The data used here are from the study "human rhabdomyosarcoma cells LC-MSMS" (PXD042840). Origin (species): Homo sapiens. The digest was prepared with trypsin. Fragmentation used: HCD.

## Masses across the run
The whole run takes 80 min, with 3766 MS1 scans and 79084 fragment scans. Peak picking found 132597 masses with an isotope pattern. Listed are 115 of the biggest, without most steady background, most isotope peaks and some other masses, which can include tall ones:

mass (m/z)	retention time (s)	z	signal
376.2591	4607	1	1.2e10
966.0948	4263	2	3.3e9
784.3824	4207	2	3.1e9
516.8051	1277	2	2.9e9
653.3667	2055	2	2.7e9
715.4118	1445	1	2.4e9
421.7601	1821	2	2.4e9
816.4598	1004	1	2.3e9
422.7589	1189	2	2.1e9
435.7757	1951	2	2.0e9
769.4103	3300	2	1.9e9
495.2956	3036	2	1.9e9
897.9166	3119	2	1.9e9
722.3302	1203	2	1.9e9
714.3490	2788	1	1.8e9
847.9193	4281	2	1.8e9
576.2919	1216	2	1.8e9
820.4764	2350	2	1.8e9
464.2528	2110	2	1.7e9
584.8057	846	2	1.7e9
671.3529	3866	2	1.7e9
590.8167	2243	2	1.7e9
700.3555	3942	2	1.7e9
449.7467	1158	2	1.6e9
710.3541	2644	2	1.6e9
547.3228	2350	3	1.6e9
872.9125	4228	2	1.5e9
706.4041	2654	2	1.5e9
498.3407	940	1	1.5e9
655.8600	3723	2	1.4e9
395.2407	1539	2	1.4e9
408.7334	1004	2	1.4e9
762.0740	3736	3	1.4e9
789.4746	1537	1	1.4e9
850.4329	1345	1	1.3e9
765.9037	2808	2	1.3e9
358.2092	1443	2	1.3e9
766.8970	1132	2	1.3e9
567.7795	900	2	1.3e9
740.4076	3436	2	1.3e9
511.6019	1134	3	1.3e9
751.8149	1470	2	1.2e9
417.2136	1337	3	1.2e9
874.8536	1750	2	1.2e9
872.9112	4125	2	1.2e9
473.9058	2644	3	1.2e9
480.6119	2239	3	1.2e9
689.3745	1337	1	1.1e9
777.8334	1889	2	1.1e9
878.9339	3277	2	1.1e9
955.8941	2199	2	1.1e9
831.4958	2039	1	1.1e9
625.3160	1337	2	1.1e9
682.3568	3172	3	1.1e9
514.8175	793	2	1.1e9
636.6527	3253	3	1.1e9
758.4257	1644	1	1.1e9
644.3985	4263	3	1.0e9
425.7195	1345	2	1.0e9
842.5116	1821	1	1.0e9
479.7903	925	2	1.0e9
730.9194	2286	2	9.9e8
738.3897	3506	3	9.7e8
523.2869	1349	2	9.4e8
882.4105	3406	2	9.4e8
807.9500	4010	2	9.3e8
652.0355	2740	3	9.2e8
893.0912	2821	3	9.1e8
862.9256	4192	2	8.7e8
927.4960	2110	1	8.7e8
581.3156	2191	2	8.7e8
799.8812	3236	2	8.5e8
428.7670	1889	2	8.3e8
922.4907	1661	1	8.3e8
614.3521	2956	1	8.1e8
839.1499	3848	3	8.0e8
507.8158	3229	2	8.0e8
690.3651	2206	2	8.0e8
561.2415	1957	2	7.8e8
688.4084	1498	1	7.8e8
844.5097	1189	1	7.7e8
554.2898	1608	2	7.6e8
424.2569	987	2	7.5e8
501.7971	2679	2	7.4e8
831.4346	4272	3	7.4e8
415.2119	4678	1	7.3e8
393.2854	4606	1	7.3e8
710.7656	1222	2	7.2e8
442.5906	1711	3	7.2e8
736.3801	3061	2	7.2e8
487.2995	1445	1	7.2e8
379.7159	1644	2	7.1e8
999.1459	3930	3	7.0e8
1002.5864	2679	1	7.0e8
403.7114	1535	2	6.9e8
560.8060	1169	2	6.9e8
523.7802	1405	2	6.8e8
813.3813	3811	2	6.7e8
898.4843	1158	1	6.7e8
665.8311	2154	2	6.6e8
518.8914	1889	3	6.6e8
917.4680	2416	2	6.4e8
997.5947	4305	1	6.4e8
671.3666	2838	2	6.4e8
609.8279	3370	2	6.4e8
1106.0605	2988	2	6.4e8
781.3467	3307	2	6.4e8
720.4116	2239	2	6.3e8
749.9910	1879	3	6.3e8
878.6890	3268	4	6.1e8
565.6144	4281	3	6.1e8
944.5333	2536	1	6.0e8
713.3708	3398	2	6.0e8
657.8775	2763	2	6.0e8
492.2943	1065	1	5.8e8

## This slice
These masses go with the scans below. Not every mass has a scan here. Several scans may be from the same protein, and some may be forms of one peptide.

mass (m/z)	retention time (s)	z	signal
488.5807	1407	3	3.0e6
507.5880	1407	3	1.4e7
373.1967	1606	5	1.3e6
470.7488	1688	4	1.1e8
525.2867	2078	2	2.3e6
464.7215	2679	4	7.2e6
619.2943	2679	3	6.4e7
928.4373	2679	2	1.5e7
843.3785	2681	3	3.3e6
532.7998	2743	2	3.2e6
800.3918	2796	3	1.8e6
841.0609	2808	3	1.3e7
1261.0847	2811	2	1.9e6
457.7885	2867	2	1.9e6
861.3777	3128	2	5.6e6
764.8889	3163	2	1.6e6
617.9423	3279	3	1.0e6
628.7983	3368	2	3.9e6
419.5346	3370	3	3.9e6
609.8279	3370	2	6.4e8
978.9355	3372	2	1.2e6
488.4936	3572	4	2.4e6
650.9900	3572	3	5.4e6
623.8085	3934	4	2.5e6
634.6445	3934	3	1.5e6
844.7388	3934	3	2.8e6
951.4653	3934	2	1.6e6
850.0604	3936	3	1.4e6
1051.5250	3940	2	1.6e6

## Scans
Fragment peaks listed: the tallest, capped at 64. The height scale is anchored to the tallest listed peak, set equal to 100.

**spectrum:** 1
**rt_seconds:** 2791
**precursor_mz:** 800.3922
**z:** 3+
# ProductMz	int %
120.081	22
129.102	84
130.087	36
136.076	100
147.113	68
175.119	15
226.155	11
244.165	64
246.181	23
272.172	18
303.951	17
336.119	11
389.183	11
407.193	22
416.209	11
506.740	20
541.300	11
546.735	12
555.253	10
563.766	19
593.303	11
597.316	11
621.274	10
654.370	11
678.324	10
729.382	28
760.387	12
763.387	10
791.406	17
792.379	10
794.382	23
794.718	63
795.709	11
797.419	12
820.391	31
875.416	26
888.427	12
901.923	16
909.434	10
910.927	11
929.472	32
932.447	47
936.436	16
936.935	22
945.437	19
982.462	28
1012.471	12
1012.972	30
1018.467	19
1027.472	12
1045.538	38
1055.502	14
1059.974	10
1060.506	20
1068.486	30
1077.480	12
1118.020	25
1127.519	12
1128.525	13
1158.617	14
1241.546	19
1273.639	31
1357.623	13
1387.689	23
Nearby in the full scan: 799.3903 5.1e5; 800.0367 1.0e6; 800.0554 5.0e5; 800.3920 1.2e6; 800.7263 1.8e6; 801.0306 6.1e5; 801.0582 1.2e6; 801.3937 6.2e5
Rank 1: GEVVRDFEIIDNHDYSYTVK, probability 99%
Assignments: imm F at 120.081, y1-H2O at 129.102, y1-NH3 at 130.087, imm Y at 136.076, y1 at 147.113, y2 at 246.181, y8^2 at 506.740, y9-NH3^2 at 555.253, y9^2 at 563.766, y5 at 597.316, y10^2 at 621.274, y6 at 760.387, parent-H2O^3 at 794.382, parent-NH3^3 at 794.718, b14^2 at 820.391, y7 at 875.416, b15^2 at 901.923, b8 at 932.447, b16-H2O^2 at 936.436, b16-NH3^2 at 936.935, b16^2 at 945.437, y8 at 1012.471, b17-NH3^2 at 1018.467, b9 at 1045.538, b18-H2O^2 at 1068.486, b18^2 at 1077.480, b19-H2O^2 at 1118.020, b10 at 1158.617, y10 at 1241.546, b11 at 1273.639, b12 at 1387.689

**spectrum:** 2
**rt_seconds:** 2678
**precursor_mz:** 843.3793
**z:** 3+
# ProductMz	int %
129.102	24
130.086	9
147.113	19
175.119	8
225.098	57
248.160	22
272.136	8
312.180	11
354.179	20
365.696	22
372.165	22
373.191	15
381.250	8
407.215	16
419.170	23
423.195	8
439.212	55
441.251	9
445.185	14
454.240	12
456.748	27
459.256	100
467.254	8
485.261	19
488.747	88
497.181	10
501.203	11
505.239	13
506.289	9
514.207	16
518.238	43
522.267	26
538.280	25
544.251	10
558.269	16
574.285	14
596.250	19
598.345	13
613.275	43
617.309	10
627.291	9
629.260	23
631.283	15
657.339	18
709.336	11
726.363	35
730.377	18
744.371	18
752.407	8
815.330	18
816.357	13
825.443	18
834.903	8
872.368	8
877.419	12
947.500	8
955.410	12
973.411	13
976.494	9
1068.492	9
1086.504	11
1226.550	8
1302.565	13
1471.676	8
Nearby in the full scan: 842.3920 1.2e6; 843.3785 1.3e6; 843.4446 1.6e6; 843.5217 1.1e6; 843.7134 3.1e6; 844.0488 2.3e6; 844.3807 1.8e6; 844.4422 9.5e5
Rank 1: SHFEQWGTLTDC(+47.98)VVM(+15.99)RDPNTK, probability 90%
Assignments: y1-H2O at 129.102, y1-NH3 at 130.086, y1 at 147.113, b2 at 225.098, y2 at 248.160, RD internal at 272.136, y6^2 at 365.696, b3 at 372.165, y7-CH4SO^2 at 407.215, M(+15.99)RD internal at 419.170, y7^2 at 439.212, y4-H2O at 441.251, y8-CH4SO^2 at 456.748, y4 at 459.256, y8^2 at 488.747, b4 at 501.203, VM(+15.99)RD internal at 518.238, y9^2 at 538.280, y5 at 574.285, b5 at 629.260, y6 at 730.377, b7 at 872.368, y7 at 877.419, b8-H2O at 955.410, b8 at 973.411, y8 at 976.494, b9-H2O at 1068.492, b9 at 1086.504, y10 at 1226.550, b11 at 1302.565

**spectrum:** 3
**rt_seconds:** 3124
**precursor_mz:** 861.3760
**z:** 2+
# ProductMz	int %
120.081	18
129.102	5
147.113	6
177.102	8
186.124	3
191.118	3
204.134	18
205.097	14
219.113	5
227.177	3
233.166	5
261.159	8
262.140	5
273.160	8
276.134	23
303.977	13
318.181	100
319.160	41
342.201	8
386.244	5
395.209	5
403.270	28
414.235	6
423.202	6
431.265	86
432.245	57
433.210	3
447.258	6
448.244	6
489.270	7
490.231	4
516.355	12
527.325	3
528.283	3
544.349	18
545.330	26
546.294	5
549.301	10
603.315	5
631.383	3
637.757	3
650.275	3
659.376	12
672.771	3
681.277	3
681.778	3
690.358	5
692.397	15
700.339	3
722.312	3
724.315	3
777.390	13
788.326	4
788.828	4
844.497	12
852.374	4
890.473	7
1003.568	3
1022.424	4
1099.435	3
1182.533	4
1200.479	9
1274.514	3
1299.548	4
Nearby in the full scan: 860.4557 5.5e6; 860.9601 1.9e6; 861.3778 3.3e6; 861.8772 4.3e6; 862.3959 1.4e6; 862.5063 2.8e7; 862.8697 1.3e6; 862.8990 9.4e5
Rank 1: GFAFVTFDDHDSVDK plus a sodium ion in place of a proton (+21.982 Da), site not determined, probability 90%
Assignments: imm F at 120.081, y1-H2O at 129.102, y1 at 147.113, a2 at 177.102, b2 at 205.097, y2 at 262.140, b3 at 276.134, a4 at 395.209, b4 at 423.202, y4 at 448.244, b11^2 at 637.757, y11^2 at 650.275, b12^2 at 681.277, b12^2 M+1 at 681.778, y6 at 700.339, b14^2 at 788.326, b14^2 M+1 at 788.828, parent-H2O^2 at 852.374, b9 at 1022.424, y9 at 1099.435, y10 at 1200.479, b11 at 1274.514, y11 at 1299.548

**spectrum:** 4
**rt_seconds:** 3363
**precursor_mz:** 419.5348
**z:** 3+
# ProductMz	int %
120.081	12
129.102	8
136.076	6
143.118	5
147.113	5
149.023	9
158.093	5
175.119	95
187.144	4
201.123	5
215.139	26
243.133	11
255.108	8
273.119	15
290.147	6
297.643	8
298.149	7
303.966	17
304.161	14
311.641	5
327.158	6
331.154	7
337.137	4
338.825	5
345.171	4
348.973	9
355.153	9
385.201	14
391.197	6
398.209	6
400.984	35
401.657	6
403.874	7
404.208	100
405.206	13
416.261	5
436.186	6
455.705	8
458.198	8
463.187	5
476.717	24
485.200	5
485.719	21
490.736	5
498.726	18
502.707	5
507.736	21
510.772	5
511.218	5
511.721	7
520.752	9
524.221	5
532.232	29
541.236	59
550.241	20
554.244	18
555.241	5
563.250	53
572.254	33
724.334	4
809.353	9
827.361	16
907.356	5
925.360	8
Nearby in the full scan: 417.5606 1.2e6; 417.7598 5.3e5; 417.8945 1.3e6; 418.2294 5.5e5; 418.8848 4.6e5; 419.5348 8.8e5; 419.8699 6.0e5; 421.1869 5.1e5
Rank 1: IEVIEIMTDR and a calcium ion in place of two protons (+37.947 Da), position not fixed by the fragments, probability 90%
Assignments: y1-NH3 at 158.093, y1 at 175.119, a2 at 215.139, b2 at 243.133, y2-NH3 at 273.119, y2 at 290.147, y8^3 at 338.825, y3 at 391.197, y6^2 at 401.657, y7^2 at 458.198, y8-H2O^2 at 498.726, y8^2 at 507.736, y9-H2O^2 at 563.250, y9^2 at 572.254

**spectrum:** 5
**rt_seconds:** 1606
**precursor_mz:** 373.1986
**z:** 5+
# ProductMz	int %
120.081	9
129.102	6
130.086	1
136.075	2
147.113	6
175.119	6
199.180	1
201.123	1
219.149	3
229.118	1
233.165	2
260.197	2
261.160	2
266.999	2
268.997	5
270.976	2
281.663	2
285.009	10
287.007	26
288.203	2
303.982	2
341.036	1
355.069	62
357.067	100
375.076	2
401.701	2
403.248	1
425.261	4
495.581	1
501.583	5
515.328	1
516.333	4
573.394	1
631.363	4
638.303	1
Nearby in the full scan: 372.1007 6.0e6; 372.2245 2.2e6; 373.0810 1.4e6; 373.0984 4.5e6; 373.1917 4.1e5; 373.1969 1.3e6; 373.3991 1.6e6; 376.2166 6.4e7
Rank 1: IFVGGIKEDTEE(-18.01)HHLR, probability 10%; else LFVGGIKEDTEE(-18.01)HHLR, probability 10%; else IFVGGIKEDTE(-18.01)EHHLR, probability 10%
Assignments, assuming the first: imm F at 120.081, y1 at 175.119, a2 at 233.165, b2 at 261.160, y4^2 at 281.663, y2 at 288.203, y6^2 at 401.701, y3 at 425.261, y13^3 at 501.583, y10^2 at 638.303

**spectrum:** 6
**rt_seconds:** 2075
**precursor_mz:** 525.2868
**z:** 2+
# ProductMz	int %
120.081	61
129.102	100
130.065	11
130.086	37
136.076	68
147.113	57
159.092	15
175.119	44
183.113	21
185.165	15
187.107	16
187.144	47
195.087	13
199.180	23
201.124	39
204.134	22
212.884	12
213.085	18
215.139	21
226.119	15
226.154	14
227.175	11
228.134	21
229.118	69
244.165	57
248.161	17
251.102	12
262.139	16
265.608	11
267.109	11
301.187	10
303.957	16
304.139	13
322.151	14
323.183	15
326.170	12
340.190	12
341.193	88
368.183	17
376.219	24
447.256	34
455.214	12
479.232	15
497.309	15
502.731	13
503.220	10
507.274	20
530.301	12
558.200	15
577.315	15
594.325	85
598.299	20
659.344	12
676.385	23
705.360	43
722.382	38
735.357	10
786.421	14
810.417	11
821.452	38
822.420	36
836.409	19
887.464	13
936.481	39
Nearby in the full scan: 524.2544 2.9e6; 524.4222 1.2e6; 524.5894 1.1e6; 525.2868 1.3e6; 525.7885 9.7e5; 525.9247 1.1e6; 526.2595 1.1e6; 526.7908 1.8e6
Rank 1: LDVQFAGTAK, probability 99%
Assignments: imm F at 120.081, y1-H2O at 129.102, y1-NH3 at 130.086, y1 at 147.113, a2 at 201.124, b2 at 229.118, y3-H2O at 301.187, y4 at 376.219, y5 at 447.256, y6 at 594.325, y7-NH3 at 705.360, y7 at 722.382, y8 at 821.452, y9 at 936.481

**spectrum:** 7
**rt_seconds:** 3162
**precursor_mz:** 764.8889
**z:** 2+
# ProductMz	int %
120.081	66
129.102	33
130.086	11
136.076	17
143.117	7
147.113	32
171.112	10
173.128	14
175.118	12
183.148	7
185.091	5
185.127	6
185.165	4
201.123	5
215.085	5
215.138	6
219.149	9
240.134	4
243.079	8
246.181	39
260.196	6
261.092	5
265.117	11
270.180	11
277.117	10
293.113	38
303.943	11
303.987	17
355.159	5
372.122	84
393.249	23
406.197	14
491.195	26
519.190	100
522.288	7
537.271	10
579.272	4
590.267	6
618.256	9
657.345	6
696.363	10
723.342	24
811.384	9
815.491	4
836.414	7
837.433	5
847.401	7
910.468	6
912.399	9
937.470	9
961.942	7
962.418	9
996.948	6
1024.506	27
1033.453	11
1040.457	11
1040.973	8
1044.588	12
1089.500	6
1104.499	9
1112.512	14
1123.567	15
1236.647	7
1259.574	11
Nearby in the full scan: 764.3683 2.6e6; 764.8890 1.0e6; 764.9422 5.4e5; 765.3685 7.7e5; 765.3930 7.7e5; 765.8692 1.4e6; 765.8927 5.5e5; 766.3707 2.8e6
Rank 1: YEIVSTLGEGTFGR, probability 99%
Assignments: imm F at 120.081, imm Y at 136.076, y1 at 175.118, a2 at 265.117, b2 at 293.113, b3 at 406.197, y5 at 537.271, y7 at 723.342, y8 at 836.414, y9 at 937.470, y10 at 1024.506, y11 at 1123.567, y12 at 1236.647
Likely also present: LANQAADYFGDAFK, charge 2, m/z 765.87; its peaks: y1 at 147.113, b2 at 185.127, y7 at 847.401, y8 at 962.418, y9 at 1033.453, y10 at 1104.499

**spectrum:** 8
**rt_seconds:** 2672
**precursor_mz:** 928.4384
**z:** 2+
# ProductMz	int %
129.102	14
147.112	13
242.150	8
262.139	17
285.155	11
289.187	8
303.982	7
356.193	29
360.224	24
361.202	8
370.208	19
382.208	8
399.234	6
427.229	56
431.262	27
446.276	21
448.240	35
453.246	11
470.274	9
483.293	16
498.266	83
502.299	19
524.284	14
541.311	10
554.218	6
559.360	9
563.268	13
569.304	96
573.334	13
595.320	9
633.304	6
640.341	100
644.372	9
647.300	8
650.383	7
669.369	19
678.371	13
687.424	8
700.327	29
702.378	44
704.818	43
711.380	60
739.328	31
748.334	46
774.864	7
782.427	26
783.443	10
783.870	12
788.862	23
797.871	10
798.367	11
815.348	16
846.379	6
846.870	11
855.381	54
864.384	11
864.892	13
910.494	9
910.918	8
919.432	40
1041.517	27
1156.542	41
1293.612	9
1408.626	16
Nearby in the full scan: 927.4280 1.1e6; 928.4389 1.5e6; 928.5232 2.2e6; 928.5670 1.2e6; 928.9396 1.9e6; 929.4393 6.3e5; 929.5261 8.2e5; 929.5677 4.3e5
Compared with scan 3, the neutral mass is about 134.12 Da heavier. The peaks in common include scan 3's y1, y2, y4 and y6. Moved by the same mass, divided by the ion's charge: scan 3's b9 to 1156.542 (b10 here), b11 to 1408.626 (b12 here), b11^2 to 704.818 (b12^2 here), b12^2 to 748.334 (b13^2 here), b14^2 to 855.381 (b15^2 here).
Rank 1: RGFAFVTFDDHDSVDK, probability 99%
Assignments: y1-H2O at 129.102, y1 at 147.112, y2 at 262.139, b3 at 361.202, y4 at 448.240, y5 at 563.268, b11^2 at 647.300, b6 at 678.371, y6 at 700.327, b12^2 at 704.818, b13-H2O^2 at 739.328, b13^2 at 748.334, b14-H2O^2 at 788.862, b14^2 at 797.871, b14^2 M+1 at 798.367, y7 at 815.348, b15-H2O^2 at 846.379, b15-NH3^2 at 846.870, b15^2 at 855.381, parent-H2O^2 at 919.432, b9 at 1041.517, b10 at 1156.542, b11 at 1293.612, b12 at 1408.626

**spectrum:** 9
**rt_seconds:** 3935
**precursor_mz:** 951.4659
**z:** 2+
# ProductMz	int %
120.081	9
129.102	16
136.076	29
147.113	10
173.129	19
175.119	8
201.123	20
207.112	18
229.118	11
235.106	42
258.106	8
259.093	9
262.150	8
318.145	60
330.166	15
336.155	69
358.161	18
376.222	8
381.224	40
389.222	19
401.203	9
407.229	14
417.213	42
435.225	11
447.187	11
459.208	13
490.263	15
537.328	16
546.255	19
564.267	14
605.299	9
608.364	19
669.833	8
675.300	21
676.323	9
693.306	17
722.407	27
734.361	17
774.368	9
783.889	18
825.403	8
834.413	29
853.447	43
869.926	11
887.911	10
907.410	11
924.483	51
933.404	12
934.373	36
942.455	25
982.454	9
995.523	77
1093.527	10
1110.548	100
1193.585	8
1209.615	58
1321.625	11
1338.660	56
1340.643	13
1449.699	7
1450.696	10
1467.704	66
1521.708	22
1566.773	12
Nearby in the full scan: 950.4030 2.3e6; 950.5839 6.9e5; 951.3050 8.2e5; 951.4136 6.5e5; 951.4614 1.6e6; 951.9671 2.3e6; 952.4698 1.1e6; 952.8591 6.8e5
Rank 1: YATVEEVDAAMNARPHK, probability 99%
Assignments: y1-H2O at 129.102, imm Y at 136.076, y1 at 147.113, TV-CO internal at 173.129, TV internal at 201.123, a2 at 207.112, VE internal at 229.118, b2 at 235.106, EE internal at 259.093, b3-H2O at 318.145, TVE internal at 330.166, b3 at 336.155, VEE internal at 358.161, y3 at 381.224, ATVE internal at 401.203, a4 at 407.229, b4-H2O at 417.213, b4 at 435.225, TVEE internal at 459.208, y4 at 537.328, b5-H2O at 546.255, b5 at 564.267, y5 at 608.364, y12^2 at 669.833, b6-H2O at 675.300, b6 at 693.306, y6 at 722.407, y13^2 at 734.361, b7-H2O at 774.368, y14^2 at 783.889, y15-H2O^2 at 825.403, y15^2 at 834.413, y7 at 853.447, y16^2 at 869.926, b8 at 907.410, y8 at 924.483, parent-H2O^2 at 942.455, y9 at 995.523, y10-NH3 at 1093.527, y10 at 1110.548, y11 at 1209.615, y12-NH3 at 1321.625, y12 at 1338.660, y13-H2O at 1449.699, y13-H2O M+1 at 1450.696, y13 at 1467.704, b14 at 1521.708, y14 at 1566.773

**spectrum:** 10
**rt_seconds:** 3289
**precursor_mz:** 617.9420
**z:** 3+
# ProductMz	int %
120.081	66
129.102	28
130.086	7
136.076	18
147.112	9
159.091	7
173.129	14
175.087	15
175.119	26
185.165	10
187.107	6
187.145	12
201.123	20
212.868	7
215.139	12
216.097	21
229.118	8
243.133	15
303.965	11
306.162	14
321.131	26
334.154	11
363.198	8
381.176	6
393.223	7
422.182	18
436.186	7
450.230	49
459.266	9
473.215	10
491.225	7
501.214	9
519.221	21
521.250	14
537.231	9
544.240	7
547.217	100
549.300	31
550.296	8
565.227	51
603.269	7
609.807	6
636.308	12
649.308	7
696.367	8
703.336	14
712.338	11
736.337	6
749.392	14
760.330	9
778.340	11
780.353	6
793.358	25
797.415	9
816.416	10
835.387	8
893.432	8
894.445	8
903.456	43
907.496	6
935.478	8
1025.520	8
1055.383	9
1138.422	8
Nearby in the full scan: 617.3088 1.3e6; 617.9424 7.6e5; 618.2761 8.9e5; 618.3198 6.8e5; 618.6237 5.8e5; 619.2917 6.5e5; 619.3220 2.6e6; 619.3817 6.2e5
Rank 1: C(+39.99)GDLC(+57.02)THVETFVSSTR, probability 70%
Assignments: imm F at 120.081, y1 at 175.119, y3 at 363.198, y4 at 450.230, y5 at 549.300, y6 at 696.367, y12-H2O^2 at 703.336, y12^2 at 712.338, y7 at 797.415, y9 at 1025.520, b9 at 1055.383, b10-H2O at 1138.422

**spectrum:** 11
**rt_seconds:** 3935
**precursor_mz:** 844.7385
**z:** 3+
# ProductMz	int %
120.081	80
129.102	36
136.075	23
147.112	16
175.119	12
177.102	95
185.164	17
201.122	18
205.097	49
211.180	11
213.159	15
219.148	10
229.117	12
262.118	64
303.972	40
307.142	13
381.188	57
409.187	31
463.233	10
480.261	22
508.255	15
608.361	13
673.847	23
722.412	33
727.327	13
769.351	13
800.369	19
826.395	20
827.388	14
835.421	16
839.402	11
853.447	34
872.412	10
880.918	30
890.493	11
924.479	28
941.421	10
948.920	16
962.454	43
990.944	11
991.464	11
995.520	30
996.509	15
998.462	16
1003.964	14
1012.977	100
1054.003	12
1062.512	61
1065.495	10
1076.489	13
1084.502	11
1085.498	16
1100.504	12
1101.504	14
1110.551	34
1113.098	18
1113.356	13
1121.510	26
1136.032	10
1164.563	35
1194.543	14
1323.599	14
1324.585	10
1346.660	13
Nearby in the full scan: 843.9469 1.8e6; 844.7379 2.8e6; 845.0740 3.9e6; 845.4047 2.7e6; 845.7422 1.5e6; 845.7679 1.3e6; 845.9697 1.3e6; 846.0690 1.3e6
Relative to scan 9, the neutral mass is about 630.28 Da heavier. The two peak together, so the shorter may have broken off the longer in the ion source. The peaks in common include scan 9's y1, y5, y6, y7, y8, y9 and y10. Shifted by that mass: scan 9's b5 to 1194.543 (b11 here), b6 to 1323.599 (b12 here).
Rank 1: GFGFVTYATVEEVDAAMNARPHK with a sodium ion in place of a proton (+21.982 Da) (unlocalised), probability 90%
Assignments: imm F at 120.081, y1-H2O at 129.102, imm Y at 136.075, y1 at 147.112, a2 at 177.102, VT internal at 201.122, b2 at 205.097, EV internal at 229.117, b3 at 262.118, b4 at 409.187, a5 at 480.261, b5 at 508.255, y5 at 608.361, y6 at 722.412, y7 at 853.447, y16-NH3^2 at 872.412, y16^2 at 880.918, y8 at 924.479, y17^2 at 962.454, y9 at 995.520, y18-H2O^2 at 1003.964, y18^2 at 1012.977, y19-NH3^2 at 1054.003, y19^2 at 1062.512, b20^2 at 1076.489, y10 at 1110.551, y20^2 at 1136.032, y21^2 at 1164.563, b11 at 1194.543, b12 at 1323.599

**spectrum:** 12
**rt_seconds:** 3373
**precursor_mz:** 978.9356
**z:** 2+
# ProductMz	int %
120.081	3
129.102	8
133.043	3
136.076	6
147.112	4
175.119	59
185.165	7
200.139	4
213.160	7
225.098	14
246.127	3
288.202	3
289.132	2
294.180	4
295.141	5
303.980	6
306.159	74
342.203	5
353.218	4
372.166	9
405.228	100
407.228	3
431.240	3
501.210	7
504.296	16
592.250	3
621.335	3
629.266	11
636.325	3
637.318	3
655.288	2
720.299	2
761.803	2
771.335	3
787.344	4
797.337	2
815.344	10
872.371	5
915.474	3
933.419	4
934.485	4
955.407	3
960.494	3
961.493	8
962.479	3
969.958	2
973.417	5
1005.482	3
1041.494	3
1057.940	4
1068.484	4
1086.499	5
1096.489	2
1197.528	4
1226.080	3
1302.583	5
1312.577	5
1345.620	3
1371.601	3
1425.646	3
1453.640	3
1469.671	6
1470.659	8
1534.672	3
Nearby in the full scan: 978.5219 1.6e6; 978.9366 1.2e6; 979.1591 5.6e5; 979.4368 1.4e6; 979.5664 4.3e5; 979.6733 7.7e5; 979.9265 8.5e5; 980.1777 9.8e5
Compared with scan 2, this peptide measures about 571.26 Da lighter. Shared peaks include that scan's b2, b3, b4, b5, b7, b8, b9 and b11. Moved by the same mass: scan 2's y7 to 306.159 (y2 here), y8 to 405.228 (y3 here), y10 to 655.288 (y5 here).
Rank 1: SHFEQWGTLTDC(+47.98)VVMR, probability 90%
Assignments: imm F at 120.081, y1 at 175.119, b2 at 225.098, y2-NH3 at 289.132, y2 at 306.159, b3 at 372.166, y3 at 405.228, b4 at 501.210, y4 at 504.296, b5 at 629.266, y5 at 655.288, b6-H2O at 797.337, b6 at 815.344, b7 at 872.371, b8-H2O at 955.407, b8 at 973.417, b9-H2O at 1068.484, b9 at 1086.499, b11 at 1302.583

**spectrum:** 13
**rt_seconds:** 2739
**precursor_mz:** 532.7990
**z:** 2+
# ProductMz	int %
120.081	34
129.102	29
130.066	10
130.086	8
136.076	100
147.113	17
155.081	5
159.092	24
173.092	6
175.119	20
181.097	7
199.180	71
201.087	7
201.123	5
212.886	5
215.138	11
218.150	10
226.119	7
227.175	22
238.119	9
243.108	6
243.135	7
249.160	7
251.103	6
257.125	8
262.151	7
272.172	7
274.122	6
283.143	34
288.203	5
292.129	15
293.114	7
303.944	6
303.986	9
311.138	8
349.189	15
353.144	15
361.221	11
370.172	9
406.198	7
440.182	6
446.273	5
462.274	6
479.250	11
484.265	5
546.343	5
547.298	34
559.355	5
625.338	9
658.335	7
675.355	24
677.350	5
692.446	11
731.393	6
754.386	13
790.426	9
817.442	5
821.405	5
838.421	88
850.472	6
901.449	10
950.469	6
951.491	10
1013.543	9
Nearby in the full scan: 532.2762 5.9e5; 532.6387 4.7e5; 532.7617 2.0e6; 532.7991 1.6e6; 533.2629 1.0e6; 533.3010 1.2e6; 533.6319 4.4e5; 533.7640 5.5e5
Rank 1: LIYQWVSR, probability 99%
Assignments: imm Y at 136.076, imm W at 159.092, y1 at 175.119, a2 at 199.180, b2 at 227.175, y2 at 262.151, YQ internal at 292.129, y3 at 361.221, y4 at 547.298, y5-NH3 at 658.335, y5 at 675.355, y6 at 838.421

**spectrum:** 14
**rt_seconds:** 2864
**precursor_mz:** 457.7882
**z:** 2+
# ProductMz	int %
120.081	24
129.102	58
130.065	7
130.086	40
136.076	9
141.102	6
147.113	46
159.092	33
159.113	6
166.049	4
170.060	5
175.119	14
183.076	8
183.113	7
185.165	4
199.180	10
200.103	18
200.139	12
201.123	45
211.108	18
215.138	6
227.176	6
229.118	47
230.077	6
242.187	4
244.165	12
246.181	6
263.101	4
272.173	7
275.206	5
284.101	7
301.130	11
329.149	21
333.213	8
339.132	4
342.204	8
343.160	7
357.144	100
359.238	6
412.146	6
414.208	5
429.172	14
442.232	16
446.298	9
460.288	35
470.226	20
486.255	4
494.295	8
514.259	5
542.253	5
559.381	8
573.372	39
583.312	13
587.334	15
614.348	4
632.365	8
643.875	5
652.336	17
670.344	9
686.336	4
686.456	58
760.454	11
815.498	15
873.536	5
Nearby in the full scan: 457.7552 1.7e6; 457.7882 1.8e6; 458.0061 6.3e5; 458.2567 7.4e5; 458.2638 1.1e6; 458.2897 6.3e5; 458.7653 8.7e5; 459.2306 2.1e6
Rank 1: VEILTALR, probability 99%
Assignments: y1 at 175.119, a2 at 201.123, b2-H2O at 211.108, b2 at 229.118, b3 at 342.204, y3 at 359.238, y4 at 460.288, y5 at 573.372, y6 at 686.456, y7 at 815.498

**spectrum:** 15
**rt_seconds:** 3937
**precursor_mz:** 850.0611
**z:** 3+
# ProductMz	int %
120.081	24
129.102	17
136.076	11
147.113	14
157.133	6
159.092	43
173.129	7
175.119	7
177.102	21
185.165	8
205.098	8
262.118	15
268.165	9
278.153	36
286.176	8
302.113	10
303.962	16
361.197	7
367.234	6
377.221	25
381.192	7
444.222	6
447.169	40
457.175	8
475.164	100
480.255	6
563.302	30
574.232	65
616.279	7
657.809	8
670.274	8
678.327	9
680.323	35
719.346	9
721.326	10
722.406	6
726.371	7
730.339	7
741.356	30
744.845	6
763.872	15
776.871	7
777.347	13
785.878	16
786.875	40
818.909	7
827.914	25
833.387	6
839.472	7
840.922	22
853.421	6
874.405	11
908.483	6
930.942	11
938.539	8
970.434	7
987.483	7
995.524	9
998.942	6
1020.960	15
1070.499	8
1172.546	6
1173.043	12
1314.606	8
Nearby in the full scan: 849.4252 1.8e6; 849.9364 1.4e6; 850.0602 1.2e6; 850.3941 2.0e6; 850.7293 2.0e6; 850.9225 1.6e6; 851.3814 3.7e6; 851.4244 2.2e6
Rank 1: GFGFVTYATVEEVDAAMNARPHK plus a potassium ion in place of a proton (+37.956 Da), site not determined, probability 40%
Assignments: imm F at 120.081, y1-H2O at 129.102, imm Y at 136.076, y1 at 147.113, a2 at 177.102, b2 at 205.098, b3 at 262.118, y6 at 722.406, y17^2 at 970.434, y9 at 995.524, y18^2 at 1020.960, y19^2 at 1070.499, b11 at 1172.546

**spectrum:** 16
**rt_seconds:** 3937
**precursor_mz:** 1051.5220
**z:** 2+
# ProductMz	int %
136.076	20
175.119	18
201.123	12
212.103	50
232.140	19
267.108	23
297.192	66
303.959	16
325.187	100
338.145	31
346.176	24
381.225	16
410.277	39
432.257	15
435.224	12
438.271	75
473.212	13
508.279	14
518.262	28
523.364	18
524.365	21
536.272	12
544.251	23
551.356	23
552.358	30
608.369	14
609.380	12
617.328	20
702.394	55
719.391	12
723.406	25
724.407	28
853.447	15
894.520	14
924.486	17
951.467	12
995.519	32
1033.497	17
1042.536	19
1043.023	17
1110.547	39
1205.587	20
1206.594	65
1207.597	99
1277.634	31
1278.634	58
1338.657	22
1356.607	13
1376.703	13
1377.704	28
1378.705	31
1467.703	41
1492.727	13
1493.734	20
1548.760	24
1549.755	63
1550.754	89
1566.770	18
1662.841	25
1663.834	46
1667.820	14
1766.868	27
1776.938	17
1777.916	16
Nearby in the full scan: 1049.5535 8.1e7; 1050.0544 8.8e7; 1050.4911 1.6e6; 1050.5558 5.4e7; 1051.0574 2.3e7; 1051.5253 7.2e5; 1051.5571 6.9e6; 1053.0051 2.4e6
Against scan 9, this peptide measures about 200.11 Da heavier. Recurring here: scan 9's y5, y7, y8, y9, y10, y12, y13 and y14. Moved by the same mass: scan 9's b2 to 435.224 (b4 here), b3 to 536.272 (b5 here).
Rank 1: VTYATVEEVDAAMNARPHK, probability 99%
Assignments: imm Y at 136.076, b2 at 201.123, b3-H2O at 346.176, y3 at 381.225, b4 at 435.224, a5 at 508.279, b5-H2O at 518.262, b5 at 536.272, y5 at 608.369, b6-H2O at 617.328, y7 at 853.447, y8 at 924.486, y17^2 at 951.467, y9 at 995.519, y10 at 1110.547, y12 at 1338.657, y13 at 1467.703, y14-H2O at 1548.760, y14-NH3 at 1549.755, y14-NH3 M+1 at 1550.754, y14 at 1566.770, y15 at 1667.820

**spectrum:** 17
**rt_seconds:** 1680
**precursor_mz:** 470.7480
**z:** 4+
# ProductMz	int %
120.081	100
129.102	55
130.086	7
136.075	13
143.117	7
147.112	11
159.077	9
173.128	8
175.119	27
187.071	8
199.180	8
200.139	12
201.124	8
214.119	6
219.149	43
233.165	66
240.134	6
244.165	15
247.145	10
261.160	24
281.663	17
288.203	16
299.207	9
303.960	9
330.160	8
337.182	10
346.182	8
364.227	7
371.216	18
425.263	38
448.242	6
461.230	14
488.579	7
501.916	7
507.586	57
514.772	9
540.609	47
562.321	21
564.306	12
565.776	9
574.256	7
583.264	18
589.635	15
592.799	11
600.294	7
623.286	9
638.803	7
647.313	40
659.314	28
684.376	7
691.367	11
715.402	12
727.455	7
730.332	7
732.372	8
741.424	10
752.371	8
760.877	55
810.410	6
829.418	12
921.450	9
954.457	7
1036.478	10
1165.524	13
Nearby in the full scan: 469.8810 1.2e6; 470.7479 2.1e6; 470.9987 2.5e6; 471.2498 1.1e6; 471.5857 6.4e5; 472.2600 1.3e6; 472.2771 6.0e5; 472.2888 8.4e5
Rank 1: IFVGGIKEDTEEHHLR, probability 50%; else LFVGGIKEDTEEHHLR, probability 50%
I/L variants: identical fragment masses.
Assignments, assuming the first: imm F at 120.081, y1 at 175.119, VGG internal at 214.119, FV-CO internal at 219.149, a2 at 233.165, FV internal at 247.145, b2 at 261.160, y4^2 at 281.663, y2 at 288.203, GIK internal at 299.207, y5-H2O^2 at 337.182, y5^2 at 346.182, y3 at 425.263, y7^2 at 461.230, y12^3 at 488.579, y13^3 at 507.586, y14^3 at 540.609, y4 at 562.321, y9-H2O^2 at 574.256, y9^2 at 583.264, y15^3 at 589.635, y10-NH3^2 at 638.803, y10^2 at 647.313, y5 at 691.367, y12^2 at 732.372, y13^2 at 760.877, y14^2 at 810.410, y7 at 921.450, y8 at 1036.478, y9 at 1165.524

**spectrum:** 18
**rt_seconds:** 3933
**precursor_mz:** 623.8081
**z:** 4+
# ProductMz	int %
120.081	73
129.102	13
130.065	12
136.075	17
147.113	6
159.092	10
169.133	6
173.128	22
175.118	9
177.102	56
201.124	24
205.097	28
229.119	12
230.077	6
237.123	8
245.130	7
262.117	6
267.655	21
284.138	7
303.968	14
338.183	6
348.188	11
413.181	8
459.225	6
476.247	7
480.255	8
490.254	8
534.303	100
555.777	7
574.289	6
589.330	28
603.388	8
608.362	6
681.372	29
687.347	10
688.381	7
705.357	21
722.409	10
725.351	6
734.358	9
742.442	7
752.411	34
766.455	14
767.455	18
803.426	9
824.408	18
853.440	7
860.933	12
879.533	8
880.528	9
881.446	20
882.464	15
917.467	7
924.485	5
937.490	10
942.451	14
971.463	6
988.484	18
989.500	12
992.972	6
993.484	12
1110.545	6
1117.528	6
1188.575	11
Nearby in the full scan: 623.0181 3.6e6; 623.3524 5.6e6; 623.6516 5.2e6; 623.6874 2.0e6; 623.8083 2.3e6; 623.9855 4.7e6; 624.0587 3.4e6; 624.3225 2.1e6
Rank 1: GFGFVTYAT(-18.01)VEEVDAAMNARPHK, probability 30%; else GFGFVTYATVE(-18.01)EVDAAMNARPHK, probability 30%; else GFGFVTYATVEE(-18.01)VDAAMNARPHK, probability 30%
Too few site-determining ions to place the modification firmly.
Assignments, assuming the first: imm F at 120.081, y1-H2O at 129.102, imm Y at 136.075, y1 at 147.113, a2 at 177.102, b2 at 205.097, b3 at 262.117, FVT internal at 348.188, b5-H2O at 490.254, y10^2 at 555.777, y16^3 at 574.289, y5 at 608.362, y6 at 722.409, y13-H2O^2 at 725.351, y13^2 at 734.358, y7 at 853.440, y16^2 at 860.933, y8 at 924.485, y17^2 at 942.451, y18^2 at 992.972, y10 at 1110.545

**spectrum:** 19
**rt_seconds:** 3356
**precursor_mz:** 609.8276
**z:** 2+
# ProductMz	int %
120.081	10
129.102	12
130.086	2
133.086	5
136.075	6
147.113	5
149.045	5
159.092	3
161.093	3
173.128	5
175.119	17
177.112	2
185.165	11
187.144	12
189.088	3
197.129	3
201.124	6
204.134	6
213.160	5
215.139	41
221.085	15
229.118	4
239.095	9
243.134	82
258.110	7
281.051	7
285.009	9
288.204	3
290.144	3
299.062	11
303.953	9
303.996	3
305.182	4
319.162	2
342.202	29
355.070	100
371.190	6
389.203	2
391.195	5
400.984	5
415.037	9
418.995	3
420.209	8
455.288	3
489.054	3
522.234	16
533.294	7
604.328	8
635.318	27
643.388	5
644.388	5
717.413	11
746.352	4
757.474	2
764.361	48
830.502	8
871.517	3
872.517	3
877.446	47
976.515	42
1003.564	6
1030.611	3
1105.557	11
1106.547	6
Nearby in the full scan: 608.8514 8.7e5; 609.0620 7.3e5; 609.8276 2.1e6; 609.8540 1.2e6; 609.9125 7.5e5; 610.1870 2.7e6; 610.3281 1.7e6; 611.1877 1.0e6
Against scan 4, the neutral mass is about 37.94 Da lighter. The peaks in common include scan 4's b2, y1, y2 and y3.
Rank 1: IEVIEIMTDR, probability 99%
Assignments: y1 at 175.119, VI-CO internal at 185.165, EV-CO internal at 201.124, VI internal at 213.160, a2 at 215.139, EV internal at 229.118, b2 at 243.134, y2 at 290.144, b3 at 342.202, y3 at 391.195, b4 at 455.288, y4 at 522.234, y5 at 635.318, y6-H2O at 746.352, y6 at 764.361, y7 at 877.446, y8 at 976.515, y9 at 1105.557

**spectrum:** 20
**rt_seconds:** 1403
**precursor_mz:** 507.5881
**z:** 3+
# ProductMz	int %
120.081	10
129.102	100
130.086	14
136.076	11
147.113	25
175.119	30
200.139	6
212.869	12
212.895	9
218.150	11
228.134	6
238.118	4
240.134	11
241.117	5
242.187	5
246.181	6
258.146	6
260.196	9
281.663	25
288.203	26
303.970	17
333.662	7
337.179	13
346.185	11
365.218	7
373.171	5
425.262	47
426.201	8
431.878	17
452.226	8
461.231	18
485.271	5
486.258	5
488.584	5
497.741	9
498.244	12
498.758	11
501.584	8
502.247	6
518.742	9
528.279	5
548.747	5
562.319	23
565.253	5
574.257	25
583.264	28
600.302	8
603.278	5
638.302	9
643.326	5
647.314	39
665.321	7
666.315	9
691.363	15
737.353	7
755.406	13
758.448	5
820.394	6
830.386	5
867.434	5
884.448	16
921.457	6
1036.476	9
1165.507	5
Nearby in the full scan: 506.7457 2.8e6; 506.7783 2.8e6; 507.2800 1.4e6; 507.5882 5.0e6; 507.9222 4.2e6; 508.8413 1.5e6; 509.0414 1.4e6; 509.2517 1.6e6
Rank 1: GGIKEDTEEHHLR, probability 99%
Assignments: y1 at 175.119, a3 at 200.139, b3 at 228.134, KE-H2O internal at 240.134, IK internal at 242.187, KE internal at 258.146, y4^2 at 281.663, y2 at 288.203, y5-H2O^2 at 337.179, y5^2 at 346.185, KED internal at 373.171, y3 at 425.262, y10^3 at 431.878, y7-H2O^2 at 452.226, y7^2 at 461.231, b5 at 485.271, IKED internal at 486.258, parent-H2O^3 at 501.584, y8^2 at 518.742, b10^2 at 548.747, y4 at 562.319, y9-H2O^2 at 574.257, y9^2 at 583.264, b6 at 600.302, y10-H2O^2 at 638.302, y10^2 at 647.314, y5 at 691.363, y6 at 820.394, b8 at 830.386, y7 at 921.457, y8 at 1036.476, y9 at 1165.507

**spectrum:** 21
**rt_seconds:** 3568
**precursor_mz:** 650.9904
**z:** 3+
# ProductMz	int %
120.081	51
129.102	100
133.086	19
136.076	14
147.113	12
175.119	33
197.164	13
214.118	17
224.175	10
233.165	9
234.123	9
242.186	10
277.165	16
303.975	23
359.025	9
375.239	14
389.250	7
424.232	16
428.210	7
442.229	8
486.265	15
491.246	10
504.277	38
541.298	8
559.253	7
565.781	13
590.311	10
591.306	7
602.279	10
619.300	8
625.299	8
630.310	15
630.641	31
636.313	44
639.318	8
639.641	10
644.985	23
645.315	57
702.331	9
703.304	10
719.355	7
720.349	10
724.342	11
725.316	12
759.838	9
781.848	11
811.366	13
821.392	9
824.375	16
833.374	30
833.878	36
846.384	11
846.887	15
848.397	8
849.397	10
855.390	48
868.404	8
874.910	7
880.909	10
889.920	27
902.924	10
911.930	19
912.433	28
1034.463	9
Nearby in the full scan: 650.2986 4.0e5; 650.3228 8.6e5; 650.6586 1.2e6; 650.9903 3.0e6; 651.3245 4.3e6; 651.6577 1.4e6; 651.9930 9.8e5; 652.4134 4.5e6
Rank 1: KLFIGGLSFETTDESLR + a calcium ion in place of two protons (+37.947 Da) (site open), probability 90%
Assignments: imm F at 120.081, y1 at 175.119, b2-H2O at 224.175, b2 at 242.186, y3 at 375.239, b3 at 389.250, y4-H2O at 486.265, y4 at 504.277, b10^2 at 565.781, y5-NH3 at 602.279, y5 at 619.300, parent-H2O^3 at 644.985, parent-NH3^3 at 645.315, y6-H2O at 702.331, y6 at 720.349, b13^2 at 724.342, y13^2 at 725.316, y14^2 at 781.848, y7 at 821.392, y15-H2O^2 at 846.384, y15-NH3^2 at 846.887, y15^2 at 855.390, y16-H2O^2 at 902.924, y16^2 at 911.930, y16^2 M+1 at 912.433

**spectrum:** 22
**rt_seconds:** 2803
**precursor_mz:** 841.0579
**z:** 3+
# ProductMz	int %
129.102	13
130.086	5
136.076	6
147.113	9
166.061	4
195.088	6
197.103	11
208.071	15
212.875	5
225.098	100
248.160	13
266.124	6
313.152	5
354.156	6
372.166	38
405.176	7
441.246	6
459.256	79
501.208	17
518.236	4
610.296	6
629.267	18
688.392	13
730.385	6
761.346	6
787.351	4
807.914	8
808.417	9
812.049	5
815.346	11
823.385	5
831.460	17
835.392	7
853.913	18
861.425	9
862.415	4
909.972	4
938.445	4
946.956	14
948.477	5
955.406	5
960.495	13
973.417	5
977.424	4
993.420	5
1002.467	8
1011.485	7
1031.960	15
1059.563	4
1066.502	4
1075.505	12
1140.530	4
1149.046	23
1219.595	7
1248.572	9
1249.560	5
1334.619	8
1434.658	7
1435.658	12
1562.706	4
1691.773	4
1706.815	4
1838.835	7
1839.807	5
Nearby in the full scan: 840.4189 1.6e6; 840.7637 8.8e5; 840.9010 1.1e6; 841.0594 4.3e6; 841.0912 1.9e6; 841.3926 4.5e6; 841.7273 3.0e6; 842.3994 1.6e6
Against scan 2, the neutral mass is about 6.96 Da lighter. Recurring here: scan 2's b3, b4, b5, b8, y1, y2, y4 and y6. Moved by the same mass: that scan's y10 to 1219.595.
Rank 1: SHFEQWGTLTDC(+57.02)VVMRDPNTK, probability 99%
Assignments: y1-H2O at 129.102, y1-NH3 at 130.086, y1 at 147.113, a2 at 197.103, b2 at 225.098, y2 at 248.160, PNT internal at 313.152, b3-H2O at 354.156, b3 at 372.166, FEQ internal at 405.176, y4-H2O at 441.246, y4 at 459.256, b4 at 501.208, y10^2 at 610.296, b5 at 629.267, y6 at 730.385, a6 at 787.351, y20^3 at 812.049, b6 at 815.346, y15^2 at 853.913, y7 at 861.425, y16-NH3^2 at 938.445, y16^2 at 946.956, b8-H2O at 955.406, y8 at 960.495, b8 at 973.417, y17-NH3^2 at 1002.467, b17^2 at 1031.960, y9 at 1059.563, y18-H2O^2 at 1066.502, y18^2 at 1075.505, y19-NH3^2 at 1140.530, y19^2 at 1149.046, y10 at 1219.595, y11 at 1334.619, y12 at 1435.658, y15 at 1706.815

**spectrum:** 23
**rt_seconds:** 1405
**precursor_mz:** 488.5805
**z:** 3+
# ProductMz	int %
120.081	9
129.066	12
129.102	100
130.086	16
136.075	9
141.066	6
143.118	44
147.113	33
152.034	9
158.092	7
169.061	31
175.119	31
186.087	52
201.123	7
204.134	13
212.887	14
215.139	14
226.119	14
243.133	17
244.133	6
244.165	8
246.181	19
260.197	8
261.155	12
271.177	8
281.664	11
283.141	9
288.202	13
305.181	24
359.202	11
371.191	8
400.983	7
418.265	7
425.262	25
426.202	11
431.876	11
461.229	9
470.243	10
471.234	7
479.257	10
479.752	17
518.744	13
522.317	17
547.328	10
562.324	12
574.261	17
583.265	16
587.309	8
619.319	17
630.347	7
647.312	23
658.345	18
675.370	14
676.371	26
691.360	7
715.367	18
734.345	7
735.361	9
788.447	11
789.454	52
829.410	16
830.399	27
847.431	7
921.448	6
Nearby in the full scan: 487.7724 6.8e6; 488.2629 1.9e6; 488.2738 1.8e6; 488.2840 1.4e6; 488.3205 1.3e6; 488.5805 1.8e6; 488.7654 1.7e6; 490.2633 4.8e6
Relative to scan 20, the neutral mass is about 57.02 Da lighter. The two peak together, so the shorter may have broken off the longer in the ion source. The peaks in common include that scan's y4^2, y5, y7, y7^2, y8^2, y9^2, y10^2 and y10^3.
Rank 1: GIKEDTEEHHLR, probability 99%
Assignments: a2 at 143.118, y1-NH3 at 158.092, y1 at 175.119, y2-NH3 at 271.177, y4^2 at 281.664, y2 at 288.202, y3 at 425.262, y10^3 at 431.876, y7^2 at 461.229, y8^2 at 518.744, y4 at 562.324, y9-H2O^2 at 574.261, y9^2 at 583.265, y10^2 at 647.312, y5 at 691.360, y7 at 921.448

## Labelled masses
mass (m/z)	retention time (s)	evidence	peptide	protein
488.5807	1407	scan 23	GIKEDTEEHHLR	HNRNPA1 (or a close relative)
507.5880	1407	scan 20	GGIKEDTEEHHLR	HNRNPA1 (or a close relative)
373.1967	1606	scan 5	IFVGGIKEDTEE(-18.01)HHLR (only a guess)	HNRNPA1 (or a close relative), if the peptide is right
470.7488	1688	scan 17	IFVGGIKEDTEEHHLR (I or L uncertain)	HNRNPA1 (or a close relative)
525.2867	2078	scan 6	LDVQFAGTAK	FLNC
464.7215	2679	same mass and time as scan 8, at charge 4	RGFAFVTFDDHDSVDK	HNRNPA1 (or a close relative)
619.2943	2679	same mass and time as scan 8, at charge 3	RGFAFVTFDDHDSVDK	HNRNPA1 (or a close relative)
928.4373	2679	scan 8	RGFAFVTFDDHDSVDK	HNRNPA1 (or a close relative)
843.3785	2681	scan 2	SHFEQWGTLTDC(+47.98)VVM(+15.99)RDPNTK	HNRNPA1 (or a close relative)
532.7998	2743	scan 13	LIYQWVSR	VPS25
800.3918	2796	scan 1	GEVVRDFEIIDNHDYSYTVK	FLNC
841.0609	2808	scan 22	SHFEQWGTLTDC(+57.02)VVMRDPNTK	HNRNPA1 (or a close relative)
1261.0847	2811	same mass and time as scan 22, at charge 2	SHFEQWGTLTDC(+57.02)VVMRDPNTK	HNRNPA1 (or a close relative)
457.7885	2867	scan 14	VEILTALR	LZIC
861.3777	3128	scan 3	GFAFVTFDDHDSVDK with a sodium ion in place of a proton (+21.982 Da) (unlocalised)	HNRNPA1 (or a close relative)
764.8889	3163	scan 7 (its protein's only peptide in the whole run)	YEIVSTLGEGTFGR	CLK2 (rests on one peptide)
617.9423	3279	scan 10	C(+39.99)GDLC(+57.02)THVETFVSSTR (uncertain)	CLPX, if the peptide is right
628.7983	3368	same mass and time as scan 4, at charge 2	IEVIEIMTDR, carrying a calcium ion in place of two protons (+37.947 Da) at an undetermined site	HNRNPA1 (or a close relative)
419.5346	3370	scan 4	IEVIEIMTDR + a calcium ion in place of two protons (+37.947 Da) (site open)	HNRNPA1 (or a close relative)
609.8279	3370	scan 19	IEVIEIMTDR	HNRNPA1 (or a close relative)
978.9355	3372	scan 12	SHFEQWGTLTDC(+47.98)VVMR	HNRNPA1 (or a close relative)
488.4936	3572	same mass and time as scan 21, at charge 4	KLFIGGLSFETTDESLR, carrying a calcium ion in place of two protons (+37.947 Da) at an undetermined site	HNRNPA1 (or a close relative)
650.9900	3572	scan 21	KLFIGGLSFETTDESLR with a calcium ion in place of two protons (+37.947 Da); the site is not settled	HNRNPA1 (or a close relative)
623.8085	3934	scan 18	GFGFVTYAT(-18.01)VEEVDAAMNARPHK (site uncertain)	HNRNPA1 (or a close relative)
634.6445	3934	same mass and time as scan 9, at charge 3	YATVEEVDAAMNARPHK	HNRNPA1 (or a close relative)
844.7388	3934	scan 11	GFGFVTYATVEEVDAAMNARPHK with a sodium ion in place of a proton (+21.982 Da) (unlocalised)	HNRNPA1 (or a close relative)
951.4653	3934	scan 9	YATVEEVDAAMNARPHK	HNRNPA1 (or a close relative)
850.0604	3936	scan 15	GFGFVTYATVEEVDAAMNARPHK, carrying a potassium ion in place of a proton (+37.956 Da) at an undetermined site (only a guess)	HNRNPA1 (or a close relative), if the peptide is right
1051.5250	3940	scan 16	VTYATVEEVDAAMNARPHK	HNRNPA1 (or a close relative)

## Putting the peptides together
- Scans 1 and 6: 2 peptides of Filamin-C (FLNC, Q14315). These scans cover residues 902-931 of its 2725 residues.
- Scans 2, 3, 4, 8, 9, 11, 12, 16, 17, 18, 19, 20, 21, 22 and 23: 12 peptides of Heterogeneous nuclear ribonucleoprotein A1 (HNRNPA1, P09651). These scans cover residues 15-52, 56-78, 107-122, 131-140 and 146-161 of its 372 residues. Each could also come from a close relative. Scans 5 and 15 may belong here too.